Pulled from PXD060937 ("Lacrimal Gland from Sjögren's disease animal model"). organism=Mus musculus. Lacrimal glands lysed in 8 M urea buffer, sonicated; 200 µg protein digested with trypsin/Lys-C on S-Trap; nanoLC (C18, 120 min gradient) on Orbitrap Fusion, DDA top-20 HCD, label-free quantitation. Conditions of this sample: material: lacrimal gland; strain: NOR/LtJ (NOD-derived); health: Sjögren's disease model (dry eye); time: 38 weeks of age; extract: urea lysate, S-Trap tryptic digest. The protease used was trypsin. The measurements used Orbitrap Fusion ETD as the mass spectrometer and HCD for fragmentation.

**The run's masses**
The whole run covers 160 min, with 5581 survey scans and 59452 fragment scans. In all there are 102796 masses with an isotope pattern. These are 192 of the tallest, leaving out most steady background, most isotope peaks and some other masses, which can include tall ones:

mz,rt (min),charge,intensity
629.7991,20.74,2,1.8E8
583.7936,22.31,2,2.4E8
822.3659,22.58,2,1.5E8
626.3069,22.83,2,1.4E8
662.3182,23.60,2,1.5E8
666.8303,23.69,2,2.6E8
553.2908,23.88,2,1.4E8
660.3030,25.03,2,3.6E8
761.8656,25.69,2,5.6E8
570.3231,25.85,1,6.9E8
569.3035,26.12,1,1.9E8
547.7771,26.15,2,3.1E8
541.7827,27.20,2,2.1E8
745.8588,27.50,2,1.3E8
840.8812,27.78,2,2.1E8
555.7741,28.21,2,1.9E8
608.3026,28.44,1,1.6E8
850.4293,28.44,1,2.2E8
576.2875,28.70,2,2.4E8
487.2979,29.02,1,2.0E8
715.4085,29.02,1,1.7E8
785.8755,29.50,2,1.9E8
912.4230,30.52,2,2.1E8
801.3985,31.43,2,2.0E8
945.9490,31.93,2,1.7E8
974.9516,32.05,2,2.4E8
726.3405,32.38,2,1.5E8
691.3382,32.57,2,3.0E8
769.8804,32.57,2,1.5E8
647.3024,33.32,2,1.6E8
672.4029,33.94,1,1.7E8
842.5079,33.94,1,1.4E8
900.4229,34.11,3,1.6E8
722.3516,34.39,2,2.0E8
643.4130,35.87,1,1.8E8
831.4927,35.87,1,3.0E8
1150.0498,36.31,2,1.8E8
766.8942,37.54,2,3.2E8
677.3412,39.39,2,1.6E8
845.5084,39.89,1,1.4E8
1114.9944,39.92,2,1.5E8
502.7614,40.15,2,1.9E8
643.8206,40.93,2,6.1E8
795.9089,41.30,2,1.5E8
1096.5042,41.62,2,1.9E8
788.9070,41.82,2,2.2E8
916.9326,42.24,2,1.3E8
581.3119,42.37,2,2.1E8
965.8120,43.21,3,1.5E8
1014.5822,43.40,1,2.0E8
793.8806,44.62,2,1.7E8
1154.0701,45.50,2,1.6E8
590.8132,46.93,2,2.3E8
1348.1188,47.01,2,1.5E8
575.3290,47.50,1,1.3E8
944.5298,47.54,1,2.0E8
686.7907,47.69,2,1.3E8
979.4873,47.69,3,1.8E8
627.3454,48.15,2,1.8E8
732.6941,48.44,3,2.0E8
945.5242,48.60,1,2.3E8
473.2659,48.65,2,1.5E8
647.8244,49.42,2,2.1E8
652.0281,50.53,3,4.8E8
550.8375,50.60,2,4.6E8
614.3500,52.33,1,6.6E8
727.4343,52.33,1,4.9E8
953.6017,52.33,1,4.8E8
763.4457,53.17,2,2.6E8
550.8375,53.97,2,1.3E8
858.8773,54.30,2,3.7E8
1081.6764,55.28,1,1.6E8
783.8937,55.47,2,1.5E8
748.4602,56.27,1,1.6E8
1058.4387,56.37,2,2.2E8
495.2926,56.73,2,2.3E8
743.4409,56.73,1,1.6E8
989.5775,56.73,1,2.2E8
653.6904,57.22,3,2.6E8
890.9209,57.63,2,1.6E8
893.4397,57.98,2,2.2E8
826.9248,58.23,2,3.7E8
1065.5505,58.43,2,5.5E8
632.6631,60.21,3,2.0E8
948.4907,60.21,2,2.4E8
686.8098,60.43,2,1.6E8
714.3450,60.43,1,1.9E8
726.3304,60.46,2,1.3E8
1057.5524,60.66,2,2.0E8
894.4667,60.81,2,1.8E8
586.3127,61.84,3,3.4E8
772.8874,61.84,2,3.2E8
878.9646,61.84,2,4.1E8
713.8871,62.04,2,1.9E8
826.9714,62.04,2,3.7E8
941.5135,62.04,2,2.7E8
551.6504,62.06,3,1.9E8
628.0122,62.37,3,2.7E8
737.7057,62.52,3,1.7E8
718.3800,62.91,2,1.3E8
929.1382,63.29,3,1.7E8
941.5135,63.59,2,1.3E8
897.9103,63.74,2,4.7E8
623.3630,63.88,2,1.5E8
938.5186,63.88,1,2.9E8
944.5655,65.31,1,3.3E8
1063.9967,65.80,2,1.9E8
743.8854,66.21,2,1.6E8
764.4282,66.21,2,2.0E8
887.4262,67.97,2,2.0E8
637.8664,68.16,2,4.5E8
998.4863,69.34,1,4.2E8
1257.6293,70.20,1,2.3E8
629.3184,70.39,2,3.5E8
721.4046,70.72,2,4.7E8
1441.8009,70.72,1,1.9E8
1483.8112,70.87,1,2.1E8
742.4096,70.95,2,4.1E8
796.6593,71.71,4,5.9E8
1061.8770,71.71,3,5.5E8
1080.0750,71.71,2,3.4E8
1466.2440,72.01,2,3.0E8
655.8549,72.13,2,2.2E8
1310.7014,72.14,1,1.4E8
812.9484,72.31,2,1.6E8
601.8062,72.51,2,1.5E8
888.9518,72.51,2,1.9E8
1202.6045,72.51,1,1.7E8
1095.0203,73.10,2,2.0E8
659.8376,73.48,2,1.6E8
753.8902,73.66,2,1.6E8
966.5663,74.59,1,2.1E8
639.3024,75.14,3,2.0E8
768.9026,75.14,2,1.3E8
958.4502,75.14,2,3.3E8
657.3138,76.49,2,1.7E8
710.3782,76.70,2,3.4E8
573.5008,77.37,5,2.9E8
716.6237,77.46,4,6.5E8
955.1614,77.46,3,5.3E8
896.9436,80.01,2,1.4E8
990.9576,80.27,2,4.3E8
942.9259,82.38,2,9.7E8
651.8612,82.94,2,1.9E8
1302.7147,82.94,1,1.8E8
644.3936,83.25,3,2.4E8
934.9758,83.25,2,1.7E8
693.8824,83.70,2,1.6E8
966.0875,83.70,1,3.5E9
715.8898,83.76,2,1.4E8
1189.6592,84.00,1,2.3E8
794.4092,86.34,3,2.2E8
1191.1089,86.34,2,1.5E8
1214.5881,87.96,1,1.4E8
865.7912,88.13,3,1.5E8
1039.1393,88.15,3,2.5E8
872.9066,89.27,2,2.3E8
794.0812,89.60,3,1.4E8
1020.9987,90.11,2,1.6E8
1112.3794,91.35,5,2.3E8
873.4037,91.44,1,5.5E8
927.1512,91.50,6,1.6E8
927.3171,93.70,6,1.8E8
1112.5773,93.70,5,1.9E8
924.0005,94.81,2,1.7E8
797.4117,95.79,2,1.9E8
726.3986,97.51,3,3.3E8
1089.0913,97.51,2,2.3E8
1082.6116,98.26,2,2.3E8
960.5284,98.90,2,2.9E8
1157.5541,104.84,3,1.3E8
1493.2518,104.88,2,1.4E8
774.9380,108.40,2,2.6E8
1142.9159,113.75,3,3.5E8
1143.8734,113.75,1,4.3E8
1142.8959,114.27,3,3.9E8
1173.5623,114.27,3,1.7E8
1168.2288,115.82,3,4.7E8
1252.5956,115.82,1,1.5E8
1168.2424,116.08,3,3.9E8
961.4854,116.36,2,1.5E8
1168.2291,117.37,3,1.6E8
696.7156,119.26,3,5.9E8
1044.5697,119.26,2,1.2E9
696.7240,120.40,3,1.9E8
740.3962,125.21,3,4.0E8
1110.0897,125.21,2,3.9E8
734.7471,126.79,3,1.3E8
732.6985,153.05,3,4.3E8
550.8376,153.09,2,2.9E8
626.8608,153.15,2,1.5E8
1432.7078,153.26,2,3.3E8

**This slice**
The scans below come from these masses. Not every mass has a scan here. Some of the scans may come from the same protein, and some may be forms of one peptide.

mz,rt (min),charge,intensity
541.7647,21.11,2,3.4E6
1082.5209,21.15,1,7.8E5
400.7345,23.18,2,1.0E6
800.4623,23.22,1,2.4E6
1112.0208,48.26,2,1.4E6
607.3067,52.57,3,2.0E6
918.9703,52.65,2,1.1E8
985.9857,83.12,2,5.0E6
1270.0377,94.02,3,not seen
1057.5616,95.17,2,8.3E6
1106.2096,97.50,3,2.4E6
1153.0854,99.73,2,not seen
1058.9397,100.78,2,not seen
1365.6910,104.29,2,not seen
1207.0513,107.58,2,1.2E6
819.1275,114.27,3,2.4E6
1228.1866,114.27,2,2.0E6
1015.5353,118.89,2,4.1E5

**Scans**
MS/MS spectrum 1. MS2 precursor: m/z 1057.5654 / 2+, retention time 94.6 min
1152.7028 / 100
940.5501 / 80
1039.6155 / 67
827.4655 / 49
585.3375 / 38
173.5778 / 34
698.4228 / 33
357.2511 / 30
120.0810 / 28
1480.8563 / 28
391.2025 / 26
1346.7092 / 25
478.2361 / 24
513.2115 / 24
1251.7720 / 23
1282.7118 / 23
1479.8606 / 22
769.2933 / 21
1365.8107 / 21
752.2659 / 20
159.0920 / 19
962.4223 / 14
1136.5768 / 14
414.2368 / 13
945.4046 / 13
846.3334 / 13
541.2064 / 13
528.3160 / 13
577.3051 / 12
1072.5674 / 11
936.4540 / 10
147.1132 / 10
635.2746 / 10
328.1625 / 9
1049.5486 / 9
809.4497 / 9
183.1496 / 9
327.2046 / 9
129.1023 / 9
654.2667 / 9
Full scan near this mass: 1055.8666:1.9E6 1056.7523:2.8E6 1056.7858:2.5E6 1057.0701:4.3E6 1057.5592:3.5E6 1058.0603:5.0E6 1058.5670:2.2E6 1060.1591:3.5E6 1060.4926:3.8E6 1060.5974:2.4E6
Best candidate: SDFN(deam)GLNNVLVIELGGNPLK
Match probability: 90%
Protein: Decorin (Dcn, P28654)
Peak annotations: 120.0810 = immonium F; 129.1023 = y1-H2O; 147.1132 = y1; 327.2046 = NVL internal; 328.1625 = NNV internal; 357.2511 = y3; 528.3160 = y5; 585.3375 = y6; 635.2746 = b6; 698.4228 = y7; 809.4497 = y8-H2O; 827.4655 = y8; 846.3334 = b8-NH3; 940.5501 = y9; 945.4046 = b9-NH3; 962.4223 = b9; 1039.6155 = y10; 1152.7028 = y11; 1251.7720 = y12; 1365.8107 = y13; 1479.8606 = y14; 1480.8563 = y14 13C

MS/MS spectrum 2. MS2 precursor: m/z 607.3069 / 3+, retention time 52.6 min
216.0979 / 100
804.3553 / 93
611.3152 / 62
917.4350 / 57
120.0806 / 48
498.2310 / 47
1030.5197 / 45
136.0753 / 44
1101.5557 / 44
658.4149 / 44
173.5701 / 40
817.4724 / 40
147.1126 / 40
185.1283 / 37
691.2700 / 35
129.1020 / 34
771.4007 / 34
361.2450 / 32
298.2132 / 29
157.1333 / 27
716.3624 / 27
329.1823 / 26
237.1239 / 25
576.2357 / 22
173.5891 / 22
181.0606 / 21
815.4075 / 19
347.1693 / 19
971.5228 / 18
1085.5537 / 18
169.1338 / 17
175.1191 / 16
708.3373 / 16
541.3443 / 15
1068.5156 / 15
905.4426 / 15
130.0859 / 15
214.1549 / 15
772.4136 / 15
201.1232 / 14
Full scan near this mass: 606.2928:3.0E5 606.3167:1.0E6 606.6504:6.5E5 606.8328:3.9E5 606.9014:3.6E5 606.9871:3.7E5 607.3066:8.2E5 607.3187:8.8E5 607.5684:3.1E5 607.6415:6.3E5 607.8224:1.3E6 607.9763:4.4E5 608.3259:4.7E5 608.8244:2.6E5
Best candidate: SQIFSTASDN(-nh3)QPTVTIK
Match probability: 30%
Next best: SQIFSTASDNQ(-nh3)PTVTIK 10%
Protein: Endoplasmic reticulum chaperone BiP (Hspa5, P20029), if the peptide is right
Peak annotations under the best match: 120.0806 = immonium F; 129.1020 = y1-H2O; 130.0859 = y1-NH3; 147.1126 = y1; 216.0979 = b2; 329.1823 = b3; 361.2450 = y3; 658.4149 = y6; 1068.5156 = y10-NH3; 1085.5537 = y10

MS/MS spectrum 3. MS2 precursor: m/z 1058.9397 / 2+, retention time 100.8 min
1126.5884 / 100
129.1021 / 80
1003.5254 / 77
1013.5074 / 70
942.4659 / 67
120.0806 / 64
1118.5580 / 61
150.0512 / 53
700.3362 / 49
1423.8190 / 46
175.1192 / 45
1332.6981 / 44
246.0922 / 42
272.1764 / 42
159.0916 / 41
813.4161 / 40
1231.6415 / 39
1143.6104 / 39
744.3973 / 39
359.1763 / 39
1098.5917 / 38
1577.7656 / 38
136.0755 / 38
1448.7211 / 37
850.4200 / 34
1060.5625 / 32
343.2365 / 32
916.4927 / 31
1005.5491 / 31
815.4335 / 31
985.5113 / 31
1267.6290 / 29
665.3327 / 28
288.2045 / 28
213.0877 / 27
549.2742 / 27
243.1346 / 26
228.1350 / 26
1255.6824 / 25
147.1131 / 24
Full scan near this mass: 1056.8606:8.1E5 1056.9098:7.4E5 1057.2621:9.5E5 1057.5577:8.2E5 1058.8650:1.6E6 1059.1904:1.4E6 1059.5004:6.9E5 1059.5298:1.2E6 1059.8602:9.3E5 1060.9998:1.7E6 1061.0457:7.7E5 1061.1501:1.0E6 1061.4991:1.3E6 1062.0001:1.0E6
Best candidate: no reliable match

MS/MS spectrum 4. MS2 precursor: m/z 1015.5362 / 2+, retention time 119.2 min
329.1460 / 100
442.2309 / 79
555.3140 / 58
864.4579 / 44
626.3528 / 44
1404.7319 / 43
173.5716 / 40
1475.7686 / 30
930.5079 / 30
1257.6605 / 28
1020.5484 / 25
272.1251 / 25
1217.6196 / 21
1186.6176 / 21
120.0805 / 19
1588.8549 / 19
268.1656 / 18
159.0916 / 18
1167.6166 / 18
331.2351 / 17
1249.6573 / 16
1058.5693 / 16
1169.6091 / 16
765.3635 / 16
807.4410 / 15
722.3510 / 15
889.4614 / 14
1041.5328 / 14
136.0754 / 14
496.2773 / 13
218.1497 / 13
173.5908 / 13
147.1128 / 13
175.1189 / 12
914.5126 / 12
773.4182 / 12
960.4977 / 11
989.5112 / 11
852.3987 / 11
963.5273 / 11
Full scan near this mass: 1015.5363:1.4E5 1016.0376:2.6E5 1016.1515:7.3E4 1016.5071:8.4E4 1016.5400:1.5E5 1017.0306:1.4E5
Best candidate: (ac)-SAAGILAFAQQGWEQVLAK
Match probability: 99%
Protein: Sec1 family domain-containing protein 2 (Scfd2, Q8BTY8)
Peak annotations: 120.0805 = immonium F; 147.1128 = y1; 159.0916 = immonium W; 218.1497 = y2; 272.1251 = b3; 329.1460 = b4; 331.2351 = y3; 442.2309 = b5; 555.3140 = b6; 626.3528 = b7; 773.4182 = b8; 930.5079 = y8; 1041.5328 = y9-NH3; 1058.5693 = y9; 1169.6091 = y10-NH3; 1186.6176 = y10; 1257.6605 = y11; 1404.7319 = y12; 1475.7686 = y13; 1588.8549 = y14
Probably mixed in: ATLFLPPEPGPFPGIIDLFGVGGGLLEYR (3+, m/z 1014.89): 175.1189 = y1; 807.4410 = y7; 864.4579 = y8; 963.5273 = y9; 1020.5484 = y10; 1167.6166 = y11

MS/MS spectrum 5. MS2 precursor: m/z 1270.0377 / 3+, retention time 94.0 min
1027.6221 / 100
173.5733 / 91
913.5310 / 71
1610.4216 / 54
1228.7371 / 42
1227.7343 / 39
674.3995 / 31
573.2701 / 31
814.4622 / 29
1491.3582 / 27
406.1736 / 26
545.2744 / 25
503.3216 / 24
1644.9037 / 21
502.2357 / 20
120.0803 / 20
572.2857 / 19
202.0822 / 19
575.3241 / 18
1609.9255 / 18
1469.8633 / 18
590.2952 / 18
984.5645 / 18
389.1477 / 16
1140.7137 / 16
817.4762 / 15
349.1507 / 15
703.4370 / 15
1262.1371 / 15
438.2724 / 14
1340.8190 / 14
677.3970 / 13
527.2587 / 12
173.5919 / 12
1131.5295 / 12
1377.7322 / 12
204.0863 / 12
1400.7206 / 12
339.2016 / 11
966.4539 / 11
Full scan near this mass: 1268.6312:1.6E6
Best candidate: NSFGLAPAAPLQVHVPLSPNQTVEISLPLNTVGSVLK
Match probability: 90%
Protein: AP-1 complex subunit beta-1 (Ap1b1, O35643)
Peak annotations: 120.0803 = immonium F; 202.0822 = b2; 339.2016 = PLQ internal; 349.1507 = b3; 389.1477 = b4-NH3; 406.1736 = b4; 438.2724 = PLQV internal; 502.2357 = b5-NH3; 503.3216 = y5; 572.2857 = b6-H2O; 573.2701 = b6-NH3; 590.2952 = b6; 674.3995 = PLQVHV internal; 703.4370 = y7; 817.4762 = y8; 913.5310 = y9-NH3; 1027.6221 = y10; 1140.7137 = y11; 1227.7343 = y12; 1228.7371 = y12 13C; 1340.8190 = y13; 1469.8633 = y14; 1609.9255 = y31++; 1610.4216 = y31++ 13C; 1644.9037 = b32-NH3++

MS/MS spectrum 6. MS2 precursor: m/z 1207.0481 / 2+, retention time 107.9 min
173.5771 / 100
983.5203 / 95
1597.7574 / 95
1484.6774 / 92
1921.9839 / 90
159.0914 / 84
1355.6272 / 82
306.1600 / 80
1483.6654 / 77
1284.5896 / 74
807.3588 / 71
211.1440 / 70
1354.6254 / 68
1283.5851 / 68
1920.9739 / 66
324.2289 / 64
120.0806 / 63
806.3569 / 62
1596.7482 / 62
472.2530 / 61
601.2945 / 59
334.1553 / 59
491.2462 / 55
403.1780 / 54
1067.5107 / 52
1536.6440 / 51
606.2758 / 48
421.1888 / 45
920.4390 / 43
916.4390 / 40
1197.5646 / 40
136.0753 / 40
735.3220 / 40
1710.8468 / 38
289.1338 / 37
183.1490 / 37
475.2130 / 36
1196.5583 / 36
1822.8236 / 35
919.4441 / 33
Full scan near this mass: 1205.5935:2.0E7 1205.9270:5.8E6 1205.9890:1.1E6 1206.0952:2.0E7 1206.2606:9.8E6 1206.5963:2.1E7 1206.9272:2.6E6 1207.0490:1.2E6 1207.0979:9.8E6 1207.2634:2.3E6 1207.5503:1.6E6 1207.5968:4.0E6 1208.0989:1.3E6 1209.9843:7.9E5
Best candidate: YESVIATLC(mmts)ENLDSLDEPEAR
Match probability: 60%
Protein: AP-1 complex subunit beta-1 (Ap1b1, O35643), if the peptide is right
Peak annotations: 136.0753 = immonium Y; 472.2530 = y4; 601.2945 = y5; 916.4390 = y8; 1536.6440 = y13
Probably mixed in: WFSAPLLLEASEFLAEDSQEK (2+, m/z 1205.60): 334.1553 = b2; 421.1888 = b3; 491.2462 = y4; 606.2758 = y5; 806.3569 = y7

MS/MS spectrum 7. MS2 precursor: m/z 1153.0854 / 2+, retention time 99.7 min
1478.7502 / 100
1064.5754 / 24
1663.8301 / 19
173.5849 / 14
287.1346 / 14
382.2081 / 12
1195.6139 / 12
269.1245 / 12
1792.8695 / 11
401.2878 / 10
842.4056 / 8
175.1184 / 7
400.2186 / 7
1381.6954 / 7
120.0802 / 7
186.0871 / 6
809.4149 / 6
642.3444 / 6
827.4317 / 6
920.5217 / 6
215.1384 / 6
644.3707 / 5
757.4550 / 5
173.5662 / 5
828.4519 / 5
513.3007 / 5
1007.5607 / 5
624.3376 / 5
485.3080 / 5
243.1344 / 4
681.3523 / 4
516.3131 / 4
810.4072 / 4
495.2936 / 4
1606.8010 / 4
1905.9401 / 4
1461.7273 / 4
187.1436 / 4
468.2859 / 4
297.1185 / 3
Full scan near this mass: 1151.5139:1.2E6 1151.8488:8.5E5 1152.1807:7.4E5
Best candidate: GQTLLEGQPWMGSYLQDLLR
Match probability: 99%
Protein: Collagen alpha-6(VI) chain (Col6a6, Q8C6K9)
Peak annotations: 175.1184 = y1; 186.0871 = b2; 187.1436 = TL-CO internal; 215.1384 = TL internal; 243.1344 = LE internal; 269.1245 = b3-H2O; 287.1346 = b3; 382.2081 = b4-H2O; 400.2186 = b4; 401.2878 = y3; 485.3080 = a5; 495.2936 = b5-H2O; 513.3007 = b5; 516.3131 = y4; 624.3376 = b6-H2O; 642.3444 = b6; 644.3707 = y5; 681.3523 = b7-H2O; 757.4550 = y6; 809.4149 = b8-H2O; 810.4072 = b8-NH3; 827.4317 = b8; 920.5217 = y7; 1007.5607 = y8; 1064.5754 = y9; 1195.6139 = y10; 1381.6954 = y11; 1461.7273 = y12-NH3; 1478.7502 = y12; 1606.8010 = y13; 1663.8301 = y14; 1792.8695 = y15; 1905.9401 = y16

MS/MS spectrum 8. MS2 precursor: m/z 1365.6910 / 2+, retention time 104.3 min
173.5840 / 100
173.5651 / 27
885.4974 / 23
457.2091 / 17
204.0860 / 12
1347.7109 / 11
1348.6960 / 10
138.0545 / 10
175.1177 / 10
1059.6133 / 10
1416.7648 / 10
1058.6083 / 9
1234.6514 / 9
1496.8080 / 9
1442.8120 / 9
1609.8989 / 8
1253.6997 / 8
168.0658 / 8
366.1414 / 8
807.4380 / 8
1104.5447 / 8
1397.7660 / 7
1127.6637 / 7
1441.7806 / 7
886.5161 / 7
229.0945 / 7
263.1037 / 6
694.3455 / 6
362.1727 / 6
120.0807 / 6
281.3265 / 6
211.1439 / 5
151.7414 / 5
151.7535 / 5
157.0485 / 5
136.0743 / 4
Best candidate: NNIDVFYFSTLYPLHVLFVEDGK
Match probability: 90%
Protein: AP-1 complex subunit beta-1 (Ap1b1, O35643)
Peak annotations: 120.0807 = immonium F; 136.0743 = immonium Y; 229.0945 = b2; 457.2091 = b4; 694.3455 = y6; 807.4380 = y7; 1253.6997 = y11; 1416.7648 = y12

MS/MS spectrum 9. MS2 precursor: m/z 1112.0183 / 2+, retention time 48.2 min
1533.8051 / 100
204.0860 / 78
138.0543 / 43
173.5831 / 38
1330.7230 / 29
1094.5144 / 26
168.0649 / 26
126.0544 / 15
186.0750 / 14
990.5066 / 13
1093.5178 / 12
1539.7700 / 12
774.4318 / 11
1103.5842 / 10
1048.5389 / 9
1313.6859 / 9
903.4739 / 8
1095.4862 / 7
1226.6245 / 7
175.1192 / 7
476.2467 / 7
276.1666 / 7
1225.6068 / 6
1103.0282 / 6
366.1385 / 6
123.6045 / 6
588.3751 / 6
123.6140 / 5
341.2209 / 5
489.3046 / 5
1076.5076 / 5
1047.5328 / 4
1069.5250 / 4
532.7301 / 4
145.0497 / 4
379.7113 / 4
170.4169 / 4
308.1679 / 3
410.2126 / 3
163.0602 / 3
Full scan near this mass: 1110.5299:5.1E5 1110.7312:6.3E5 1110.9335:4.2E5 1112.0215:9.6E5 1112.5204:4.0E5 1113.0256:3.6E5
Best candidate: LN(HexNAc2Hex3)LSEGEVAATVK
Match probability: 90%
Protein: Ectonucleotide pyrophosphatase/phosphodiesterase family member 3 (Enpp3, Q6DYE8)
Peak annotations: 138.0543 = oxonium HexNAc fragment; 168.0649 = oxonium HexNAc-2H2O; 186.0750 = oxonium HexNAc-H2O; 204.0860 = oxonium HexNAc; 341.2209 = b3; 366.1385 = oxonium HexHexNAc; 489.3046 = y5; 588.3751 = y6; 774.4318 = y8; 903.4739 = y9; 990.5066 = y10; 1103.5842 = y11; 1330.7230 = Y0; 1533.8051 = Y1

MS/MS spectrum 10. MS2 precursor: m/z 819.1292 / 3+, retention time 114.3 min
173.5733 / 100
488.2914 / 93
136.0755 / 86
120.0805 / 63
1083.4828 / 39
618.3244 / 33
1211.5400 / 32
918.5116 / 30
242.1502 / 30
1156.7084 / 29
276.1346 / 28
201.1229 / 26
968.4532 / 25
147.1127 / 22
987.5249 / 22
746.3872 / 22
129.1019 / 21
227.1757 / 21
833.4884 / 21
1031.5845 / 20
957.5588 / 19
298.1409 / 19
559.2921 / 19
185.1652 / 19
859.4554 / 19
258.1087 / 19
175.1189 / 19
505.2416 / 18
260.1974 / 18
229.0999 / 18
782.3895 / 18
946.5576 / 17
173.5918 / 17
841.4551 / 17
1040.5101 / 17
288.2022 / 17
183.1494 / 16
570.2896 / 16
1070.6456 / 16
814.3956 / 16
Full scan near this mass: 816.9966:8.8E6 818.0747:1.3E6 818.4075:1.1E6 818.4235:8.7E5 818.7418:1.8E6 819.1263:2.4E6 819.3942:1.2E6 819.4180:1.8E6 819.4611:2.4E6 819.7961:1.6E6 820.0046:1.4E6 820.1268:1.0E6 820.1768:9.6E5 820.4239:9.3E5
Best candidate: LLLQSLGDSTMAGVLNQLLPMIK
Match probability: 60%
Protein: Sec1 family domain-containing protein 2 (Scfd2, Q8BTY8), if the peptide is right
Peak annotations: 129.1019 = y1-H2O; 147.1127 = y1; 227.1757 = b2; 260.1974 = y2; 488.2914 = y4

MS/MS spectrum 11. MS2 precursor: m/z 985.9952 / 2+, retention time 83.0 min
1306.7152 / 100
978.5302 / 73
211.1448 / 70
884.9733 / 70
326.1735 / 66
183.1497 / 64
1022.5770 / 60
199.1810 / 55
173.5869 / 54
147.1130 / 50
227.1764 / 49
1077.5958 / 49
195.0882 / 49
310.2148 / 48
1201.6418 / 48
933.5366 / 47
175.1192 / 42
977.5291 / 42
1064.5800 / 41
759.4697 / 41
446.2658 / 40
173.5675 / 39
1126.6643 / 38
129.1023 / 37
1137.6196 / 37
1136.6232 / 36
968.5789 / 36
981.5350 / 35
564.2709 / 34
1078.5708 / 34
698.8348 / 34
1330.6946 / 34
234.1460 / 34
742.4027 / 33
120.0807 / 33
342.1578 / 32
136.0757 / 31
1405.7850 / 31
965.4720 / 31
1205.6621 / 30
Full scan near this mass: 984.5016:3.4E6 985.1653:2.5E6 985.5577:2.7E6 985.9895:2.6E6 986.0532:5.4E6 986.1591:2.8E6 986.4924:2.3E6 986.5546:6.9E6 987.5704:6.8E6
Best candidate: SDPIDIEHMSSGLTDLLK
Match probability: 90%
Protein: Sec1 family domain-containing protein 2 (Scfd2, Q8BTY8)
Peak annotations: 129.1023 = y1-H2O; 147.1130 = y1; 759.4697 = y7; 884.9733 = y16++; 933.5366 = y9; 1064.5800 = y10; 1201.6418 = y11; 1330.6946 = y12

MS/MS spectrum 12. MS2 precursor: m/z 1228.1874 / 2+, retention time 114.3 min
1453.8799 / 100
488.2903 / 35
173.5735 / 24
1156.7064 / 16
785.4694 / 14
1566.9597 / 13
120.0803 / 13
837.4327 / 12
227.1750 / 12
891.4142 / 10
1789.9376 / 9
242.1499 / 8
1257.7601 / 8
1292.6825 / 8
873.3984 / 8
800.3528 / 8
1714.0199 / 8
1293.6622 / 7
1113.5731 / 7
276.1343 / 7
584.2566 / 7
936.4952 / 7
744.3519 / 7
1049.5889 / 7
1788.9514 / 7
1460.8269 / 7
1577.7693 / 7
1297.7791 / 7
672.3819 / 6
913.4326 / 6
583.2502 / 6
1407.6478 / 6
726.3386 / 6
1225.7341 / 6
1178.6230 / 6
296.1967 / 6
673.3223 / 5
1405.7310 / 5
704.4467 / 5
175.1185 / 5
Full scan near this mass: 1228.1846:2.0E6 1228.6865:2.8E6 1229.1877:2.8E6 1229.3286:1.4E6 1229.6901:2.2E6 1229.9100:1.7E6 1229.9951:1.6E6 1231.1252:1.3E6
Best candidate: LLLQSLGDSTMAGVLNQLLPMIK
Match probability: 60%
Protein: Sec1 family domain-containing protein 2 (Scfd2, Q8BTY8), if the peptide is right
Peak annotations: 227.1750 = b2; 488.2903 = y4; 1225.7341 = y11

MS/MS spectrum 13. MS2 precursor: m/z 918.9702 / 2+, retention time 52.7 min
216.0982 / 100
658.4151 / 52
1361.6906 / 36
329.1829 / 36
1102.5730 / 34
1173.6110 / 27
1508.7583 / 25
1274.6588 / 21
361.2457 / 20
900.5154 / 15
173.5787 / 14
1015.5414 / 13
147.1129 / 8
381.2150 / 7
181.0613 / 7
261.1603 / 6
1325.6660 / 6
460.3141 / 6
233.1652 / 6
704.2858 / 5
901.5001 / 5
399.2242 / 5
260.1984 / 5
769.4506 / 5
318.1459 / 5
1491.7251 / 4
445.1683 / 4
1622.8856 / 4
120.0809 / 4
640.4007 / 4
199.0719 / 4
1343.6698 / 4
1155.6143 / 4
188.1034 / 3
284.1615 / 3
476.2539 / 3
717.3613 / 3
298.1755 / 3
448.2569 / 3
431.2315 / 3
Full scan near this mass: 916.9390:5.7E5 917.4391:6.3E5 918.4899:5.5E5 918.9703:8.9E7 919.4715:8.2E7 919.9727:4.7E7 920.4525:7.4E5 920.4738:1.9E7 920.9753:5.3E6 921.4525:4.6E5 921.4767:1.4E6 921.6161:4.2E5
Best candidate: SQIFSTASDNQPTVTIK
Match probability: 99%
Protein: Endoplasmic reticulum chaperone BiP (Hspa5, P20029)
Peak annotations: 120.0809 = immonium F; 147.1129 = y1; 188.1034 = a2; 199.0719 = b2-NH3; 216.0982 = b2; 233.1652 = IF-CO internal; 260.1984 = y2; 261.1603 = IF internal; 298.1755 = PTV internal; 329.1829 = b3; 361.2457 = y3; 399.2242 = PTVT internal; 445.1683 = SDNQ internal; 448.2569 = a4; 460.3141 = y4; 476.2539 = b4; 640.4007 = y6-H2O; 658.4151 = y6; 717.3613 = b7-H2O; 769.4506 = y7-NH3; 900.5154 = y8; 1015.5414 = y9; 1102.5730 = y10; 1173.6110 = y11; 1274.6588 = y12; 1343.6698 = y13-H2O; 1361.6906 = y13; 1491.7251 = y14-NH3; 1508.7583 = y14

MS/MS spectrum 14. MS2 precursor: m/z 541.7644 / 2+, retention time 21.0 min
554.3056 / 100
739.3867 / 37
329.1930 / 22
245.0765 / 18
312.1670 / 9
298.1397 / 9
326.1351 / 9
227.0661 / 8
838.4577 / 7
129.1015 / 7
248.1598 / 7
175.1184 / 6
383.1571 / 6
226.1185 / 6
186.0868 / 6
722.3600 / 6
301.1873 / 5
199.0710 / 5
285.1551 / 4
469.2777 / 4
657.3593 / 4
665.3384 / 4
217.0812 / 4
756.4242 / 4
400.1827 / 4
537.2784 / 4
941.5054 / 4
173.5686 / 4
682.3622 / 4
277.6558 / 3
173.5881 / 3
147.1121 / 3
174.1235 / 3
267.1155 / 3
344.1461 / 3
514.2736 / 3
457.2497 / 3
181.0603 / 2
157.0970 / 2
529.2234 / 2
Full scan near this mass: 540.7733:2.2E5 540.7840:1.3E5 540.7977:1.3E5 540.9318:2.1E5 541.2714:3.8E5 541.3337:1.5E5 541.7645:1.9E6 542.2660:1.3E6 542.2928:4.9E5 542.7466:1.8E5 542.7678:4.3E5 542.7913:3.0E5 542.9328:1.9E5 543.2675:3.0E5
Best candidate: EDVGQPQPGR
Match probability: 99%
Protein: Transgelin-2 (Tagln2, Q9WVA4)
Peak annotations: 129.1015 = VG-CO internal; 157.0970 = VG internal; 175.1184 = y1; 186.0868 = GQ internal; 217.0812 = a2; 226.1185 = QP internal; 227.0661 = b2-H2O; 245.0765 = b2; 277.6558 = y5++; 285.1551 = VGQ internal; 312.1670 = y3-NH3; 326.1351 = b3-H2O; 329.1930 = y3; 344.1461 = b3; 383.1571 = b4-H2O; 400.1827 = DVGQ internal; 457.2497 = y4; 529.2234 = b5; 537.2784 = y5-NH3; 554.3056 = y5; 665.3384 = y6-NH3; 682.3622 = y6; 722.3600 = y7-NH3; 739.3867 = y7; 838.4577 = y8

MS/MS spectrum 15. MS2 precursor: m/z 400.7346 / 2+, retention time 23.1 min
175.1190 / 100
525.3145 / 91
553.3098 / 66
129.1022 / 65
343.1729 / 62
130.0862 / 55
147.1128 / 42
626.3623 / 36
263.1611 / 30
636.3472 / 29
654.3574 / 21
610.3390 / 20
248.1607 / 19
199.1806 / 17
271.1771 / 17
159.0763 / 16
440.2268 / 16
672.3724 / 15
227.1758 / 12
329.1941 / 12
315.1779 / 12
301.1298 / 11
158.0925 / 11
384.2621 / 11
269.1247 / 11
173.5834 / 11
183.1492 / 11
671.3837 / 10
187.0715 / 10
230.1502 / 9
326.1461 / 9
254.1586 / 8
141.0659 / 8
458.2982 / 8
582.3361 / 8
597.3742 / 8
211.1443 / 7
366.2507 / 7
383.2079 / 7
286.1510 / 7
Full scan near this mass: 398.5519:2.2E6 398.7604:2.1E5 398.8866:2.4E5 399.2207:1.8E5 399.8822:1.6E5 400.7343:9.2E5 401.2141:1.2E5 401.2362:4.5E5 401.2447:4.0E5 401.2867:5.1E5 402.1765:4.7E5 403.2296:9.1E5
Best candidate: GERPLTK
Match probability: 98%
Protein: Endoplasmic reticulum chaperone BiP (Hspa5, P20029)
Peak annotations: 129.1022 = y1-H2O; 130.0862 = y1-NH3; 147.1128 = y1; 159.0763 = a2; 183.1492 = PL-CO internal; 187.0715 = b2; 211.1443 = PL internal; 230.1502 = y2-H2O; 248.1607 = y2; 286.1510 = ER internal; 315.1779 = a3; 326.1461 = b3-NH3; 343.1729 = b3; 440.2268 = b4; 458.2982 = y4; 525.3145 = a5; 553.3098 = b5; 597.3742 = y5-NH3; 626.3623 = a6; 636.3472 = b6-H2O; 654.3574 = b6

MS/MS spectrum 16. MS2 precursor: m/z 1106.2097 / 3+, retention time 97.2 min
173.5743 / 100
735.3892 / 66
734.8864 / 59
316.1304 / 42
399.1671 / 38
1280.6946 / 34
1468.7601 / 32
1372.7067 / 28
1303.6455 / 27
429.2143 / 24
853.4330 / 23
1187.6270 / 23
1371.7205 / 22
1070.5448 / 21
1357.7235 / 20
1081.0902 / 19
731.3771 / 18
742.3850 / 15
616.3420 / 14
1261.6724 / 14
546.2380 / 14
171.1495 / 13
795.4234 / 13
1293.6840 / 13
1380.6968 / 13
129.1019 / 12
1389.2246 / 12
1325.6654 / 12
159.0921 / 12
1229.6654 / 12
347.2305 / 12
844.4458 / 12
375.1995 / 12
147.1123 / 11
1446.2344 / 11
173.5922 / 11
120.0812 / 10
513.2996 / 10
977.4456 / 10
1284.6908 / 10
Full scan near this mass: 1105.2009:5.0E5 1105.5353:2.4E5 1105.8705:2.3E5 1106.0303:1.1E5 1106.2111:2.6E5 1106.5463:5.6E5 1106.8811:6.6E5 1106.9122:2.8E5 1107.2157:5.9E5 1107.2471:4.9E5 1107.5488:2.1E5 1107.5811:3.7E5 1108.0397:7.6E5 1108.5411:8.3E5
Best candidate: VVQC(mmts)SDLGLDKVPWDFPPDTTLLDLQNNK
Match probability: 90%
Protein: Decorin (Dcn, P28654)
Peak annotations: 120.0812 = immonium F; 129.1019 = y1-H2O; 147.1123 = y1; 159.0921 = immonium W; 171.1495 = a2; 375.1995 = y3; 399.1671 = PWD internal; 546.2380 = PWDF internal; 616.3420 = y5; 731.3771 = y6; 734.8864 = y13++; 735.3892 = y13++ 13C; 844.4458 = y7; 1303.6455 = b12; 1371.7205 = y12; 1468.7601 = y13
Probably mixed in: WELLQQM(ox)NVGTRPINLEPIFQGYIDSLK (3+, m/z 1106.91): 316.1304 = b2; 347.2305 = y3; 429.2143 = b3; 795.4234 = y7; 1280.6946 = y11

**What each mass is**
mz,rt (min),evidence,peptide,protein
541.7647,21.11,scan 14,EDVGQPQPGR,Tagln2
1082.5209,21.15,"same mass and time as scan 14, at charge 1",EDVGQPQPGR,Tagln2
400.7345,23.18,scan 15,GERPLTK,Hspa5
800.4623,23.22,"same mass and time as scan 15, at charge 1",GERPLTK,Hspa5
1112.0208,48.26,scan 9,LN(HexNAc2Hex3)LSEGEVAATVK,Enpp3
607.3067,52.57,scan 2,SQIFSTASDN(-nh3)QPTVTIK (only a guess),"Hspa5, if the peptide is right"
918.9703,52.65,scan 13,SQIFSTASDNQPTVTIK,Hspa5
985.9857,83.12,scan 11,SDPIDIEHMSSGLTDLLK,Scfd2
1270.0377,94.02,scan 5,NSFGLAPAAPLQVHVPLSPNQTVEISLPLNTVGSVLK,Ap1b1
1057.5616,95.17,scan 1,SDFN(deam)GLNNVLVIELGGNPLK,Dcn
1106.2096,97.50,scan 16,VVQC(mmts)SDLGLDKVPWDFPPDTTLLDLQNNK,Dcn
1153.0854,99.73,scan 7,GQTLLEGQPWMGSYLQDLLR,Col6a6
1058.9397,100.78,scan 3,unknown,-
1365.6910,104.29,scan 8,NNIDVFYFSTLYPLHVLFVEDGK,Ap1b1
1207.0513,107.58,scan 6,YESVIATLC(mmts)ENLDSLDEPEAR (uncertain),"Ap1b1, if the peptide is right"
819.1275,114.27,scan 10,LLLQSLGDSTMAGVLNQLLPMIK (uncertain),"Scfd2, if the peptide is right"
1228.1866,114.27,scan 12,LLLQSLGDSTMAGVLNQLLPMIK (uncertain),"Scfd2, if the peptide is right"
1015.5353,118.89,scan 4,(ac)-SAAGILAFAQQGWEQVLAK,Scfd2

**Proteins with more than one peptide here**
- Scans 1 and 16: 2 peptides of Decorin (Dcn, P28654). These scans cover residues 59-87 and 163-182 of its 354 residues.
- Scans 4 and 11: 2 peptides of Sec1 family domain-containing protein 2 (Scfd2, Q8BTY8). These scans cover residues 2-20 and 589-606 of its 684 residues. Scans 10 and 12 may belong here too.
- Scans 5 and 8: 2 peptides of AP-1 complex subunit beta-1 (Ap1b1, O35643). These scans cover residues 766-802 and 815-837 of its 943 residues. Scan 6 may belong here too.
- Scans 13 and 15: 2 peptides of Endoplasmic reticulum chaperone BiP (Hspa5, P20029). These scans cover residues 449-465 and 469-475 of its 655 residues. Scan 2 may belong here too.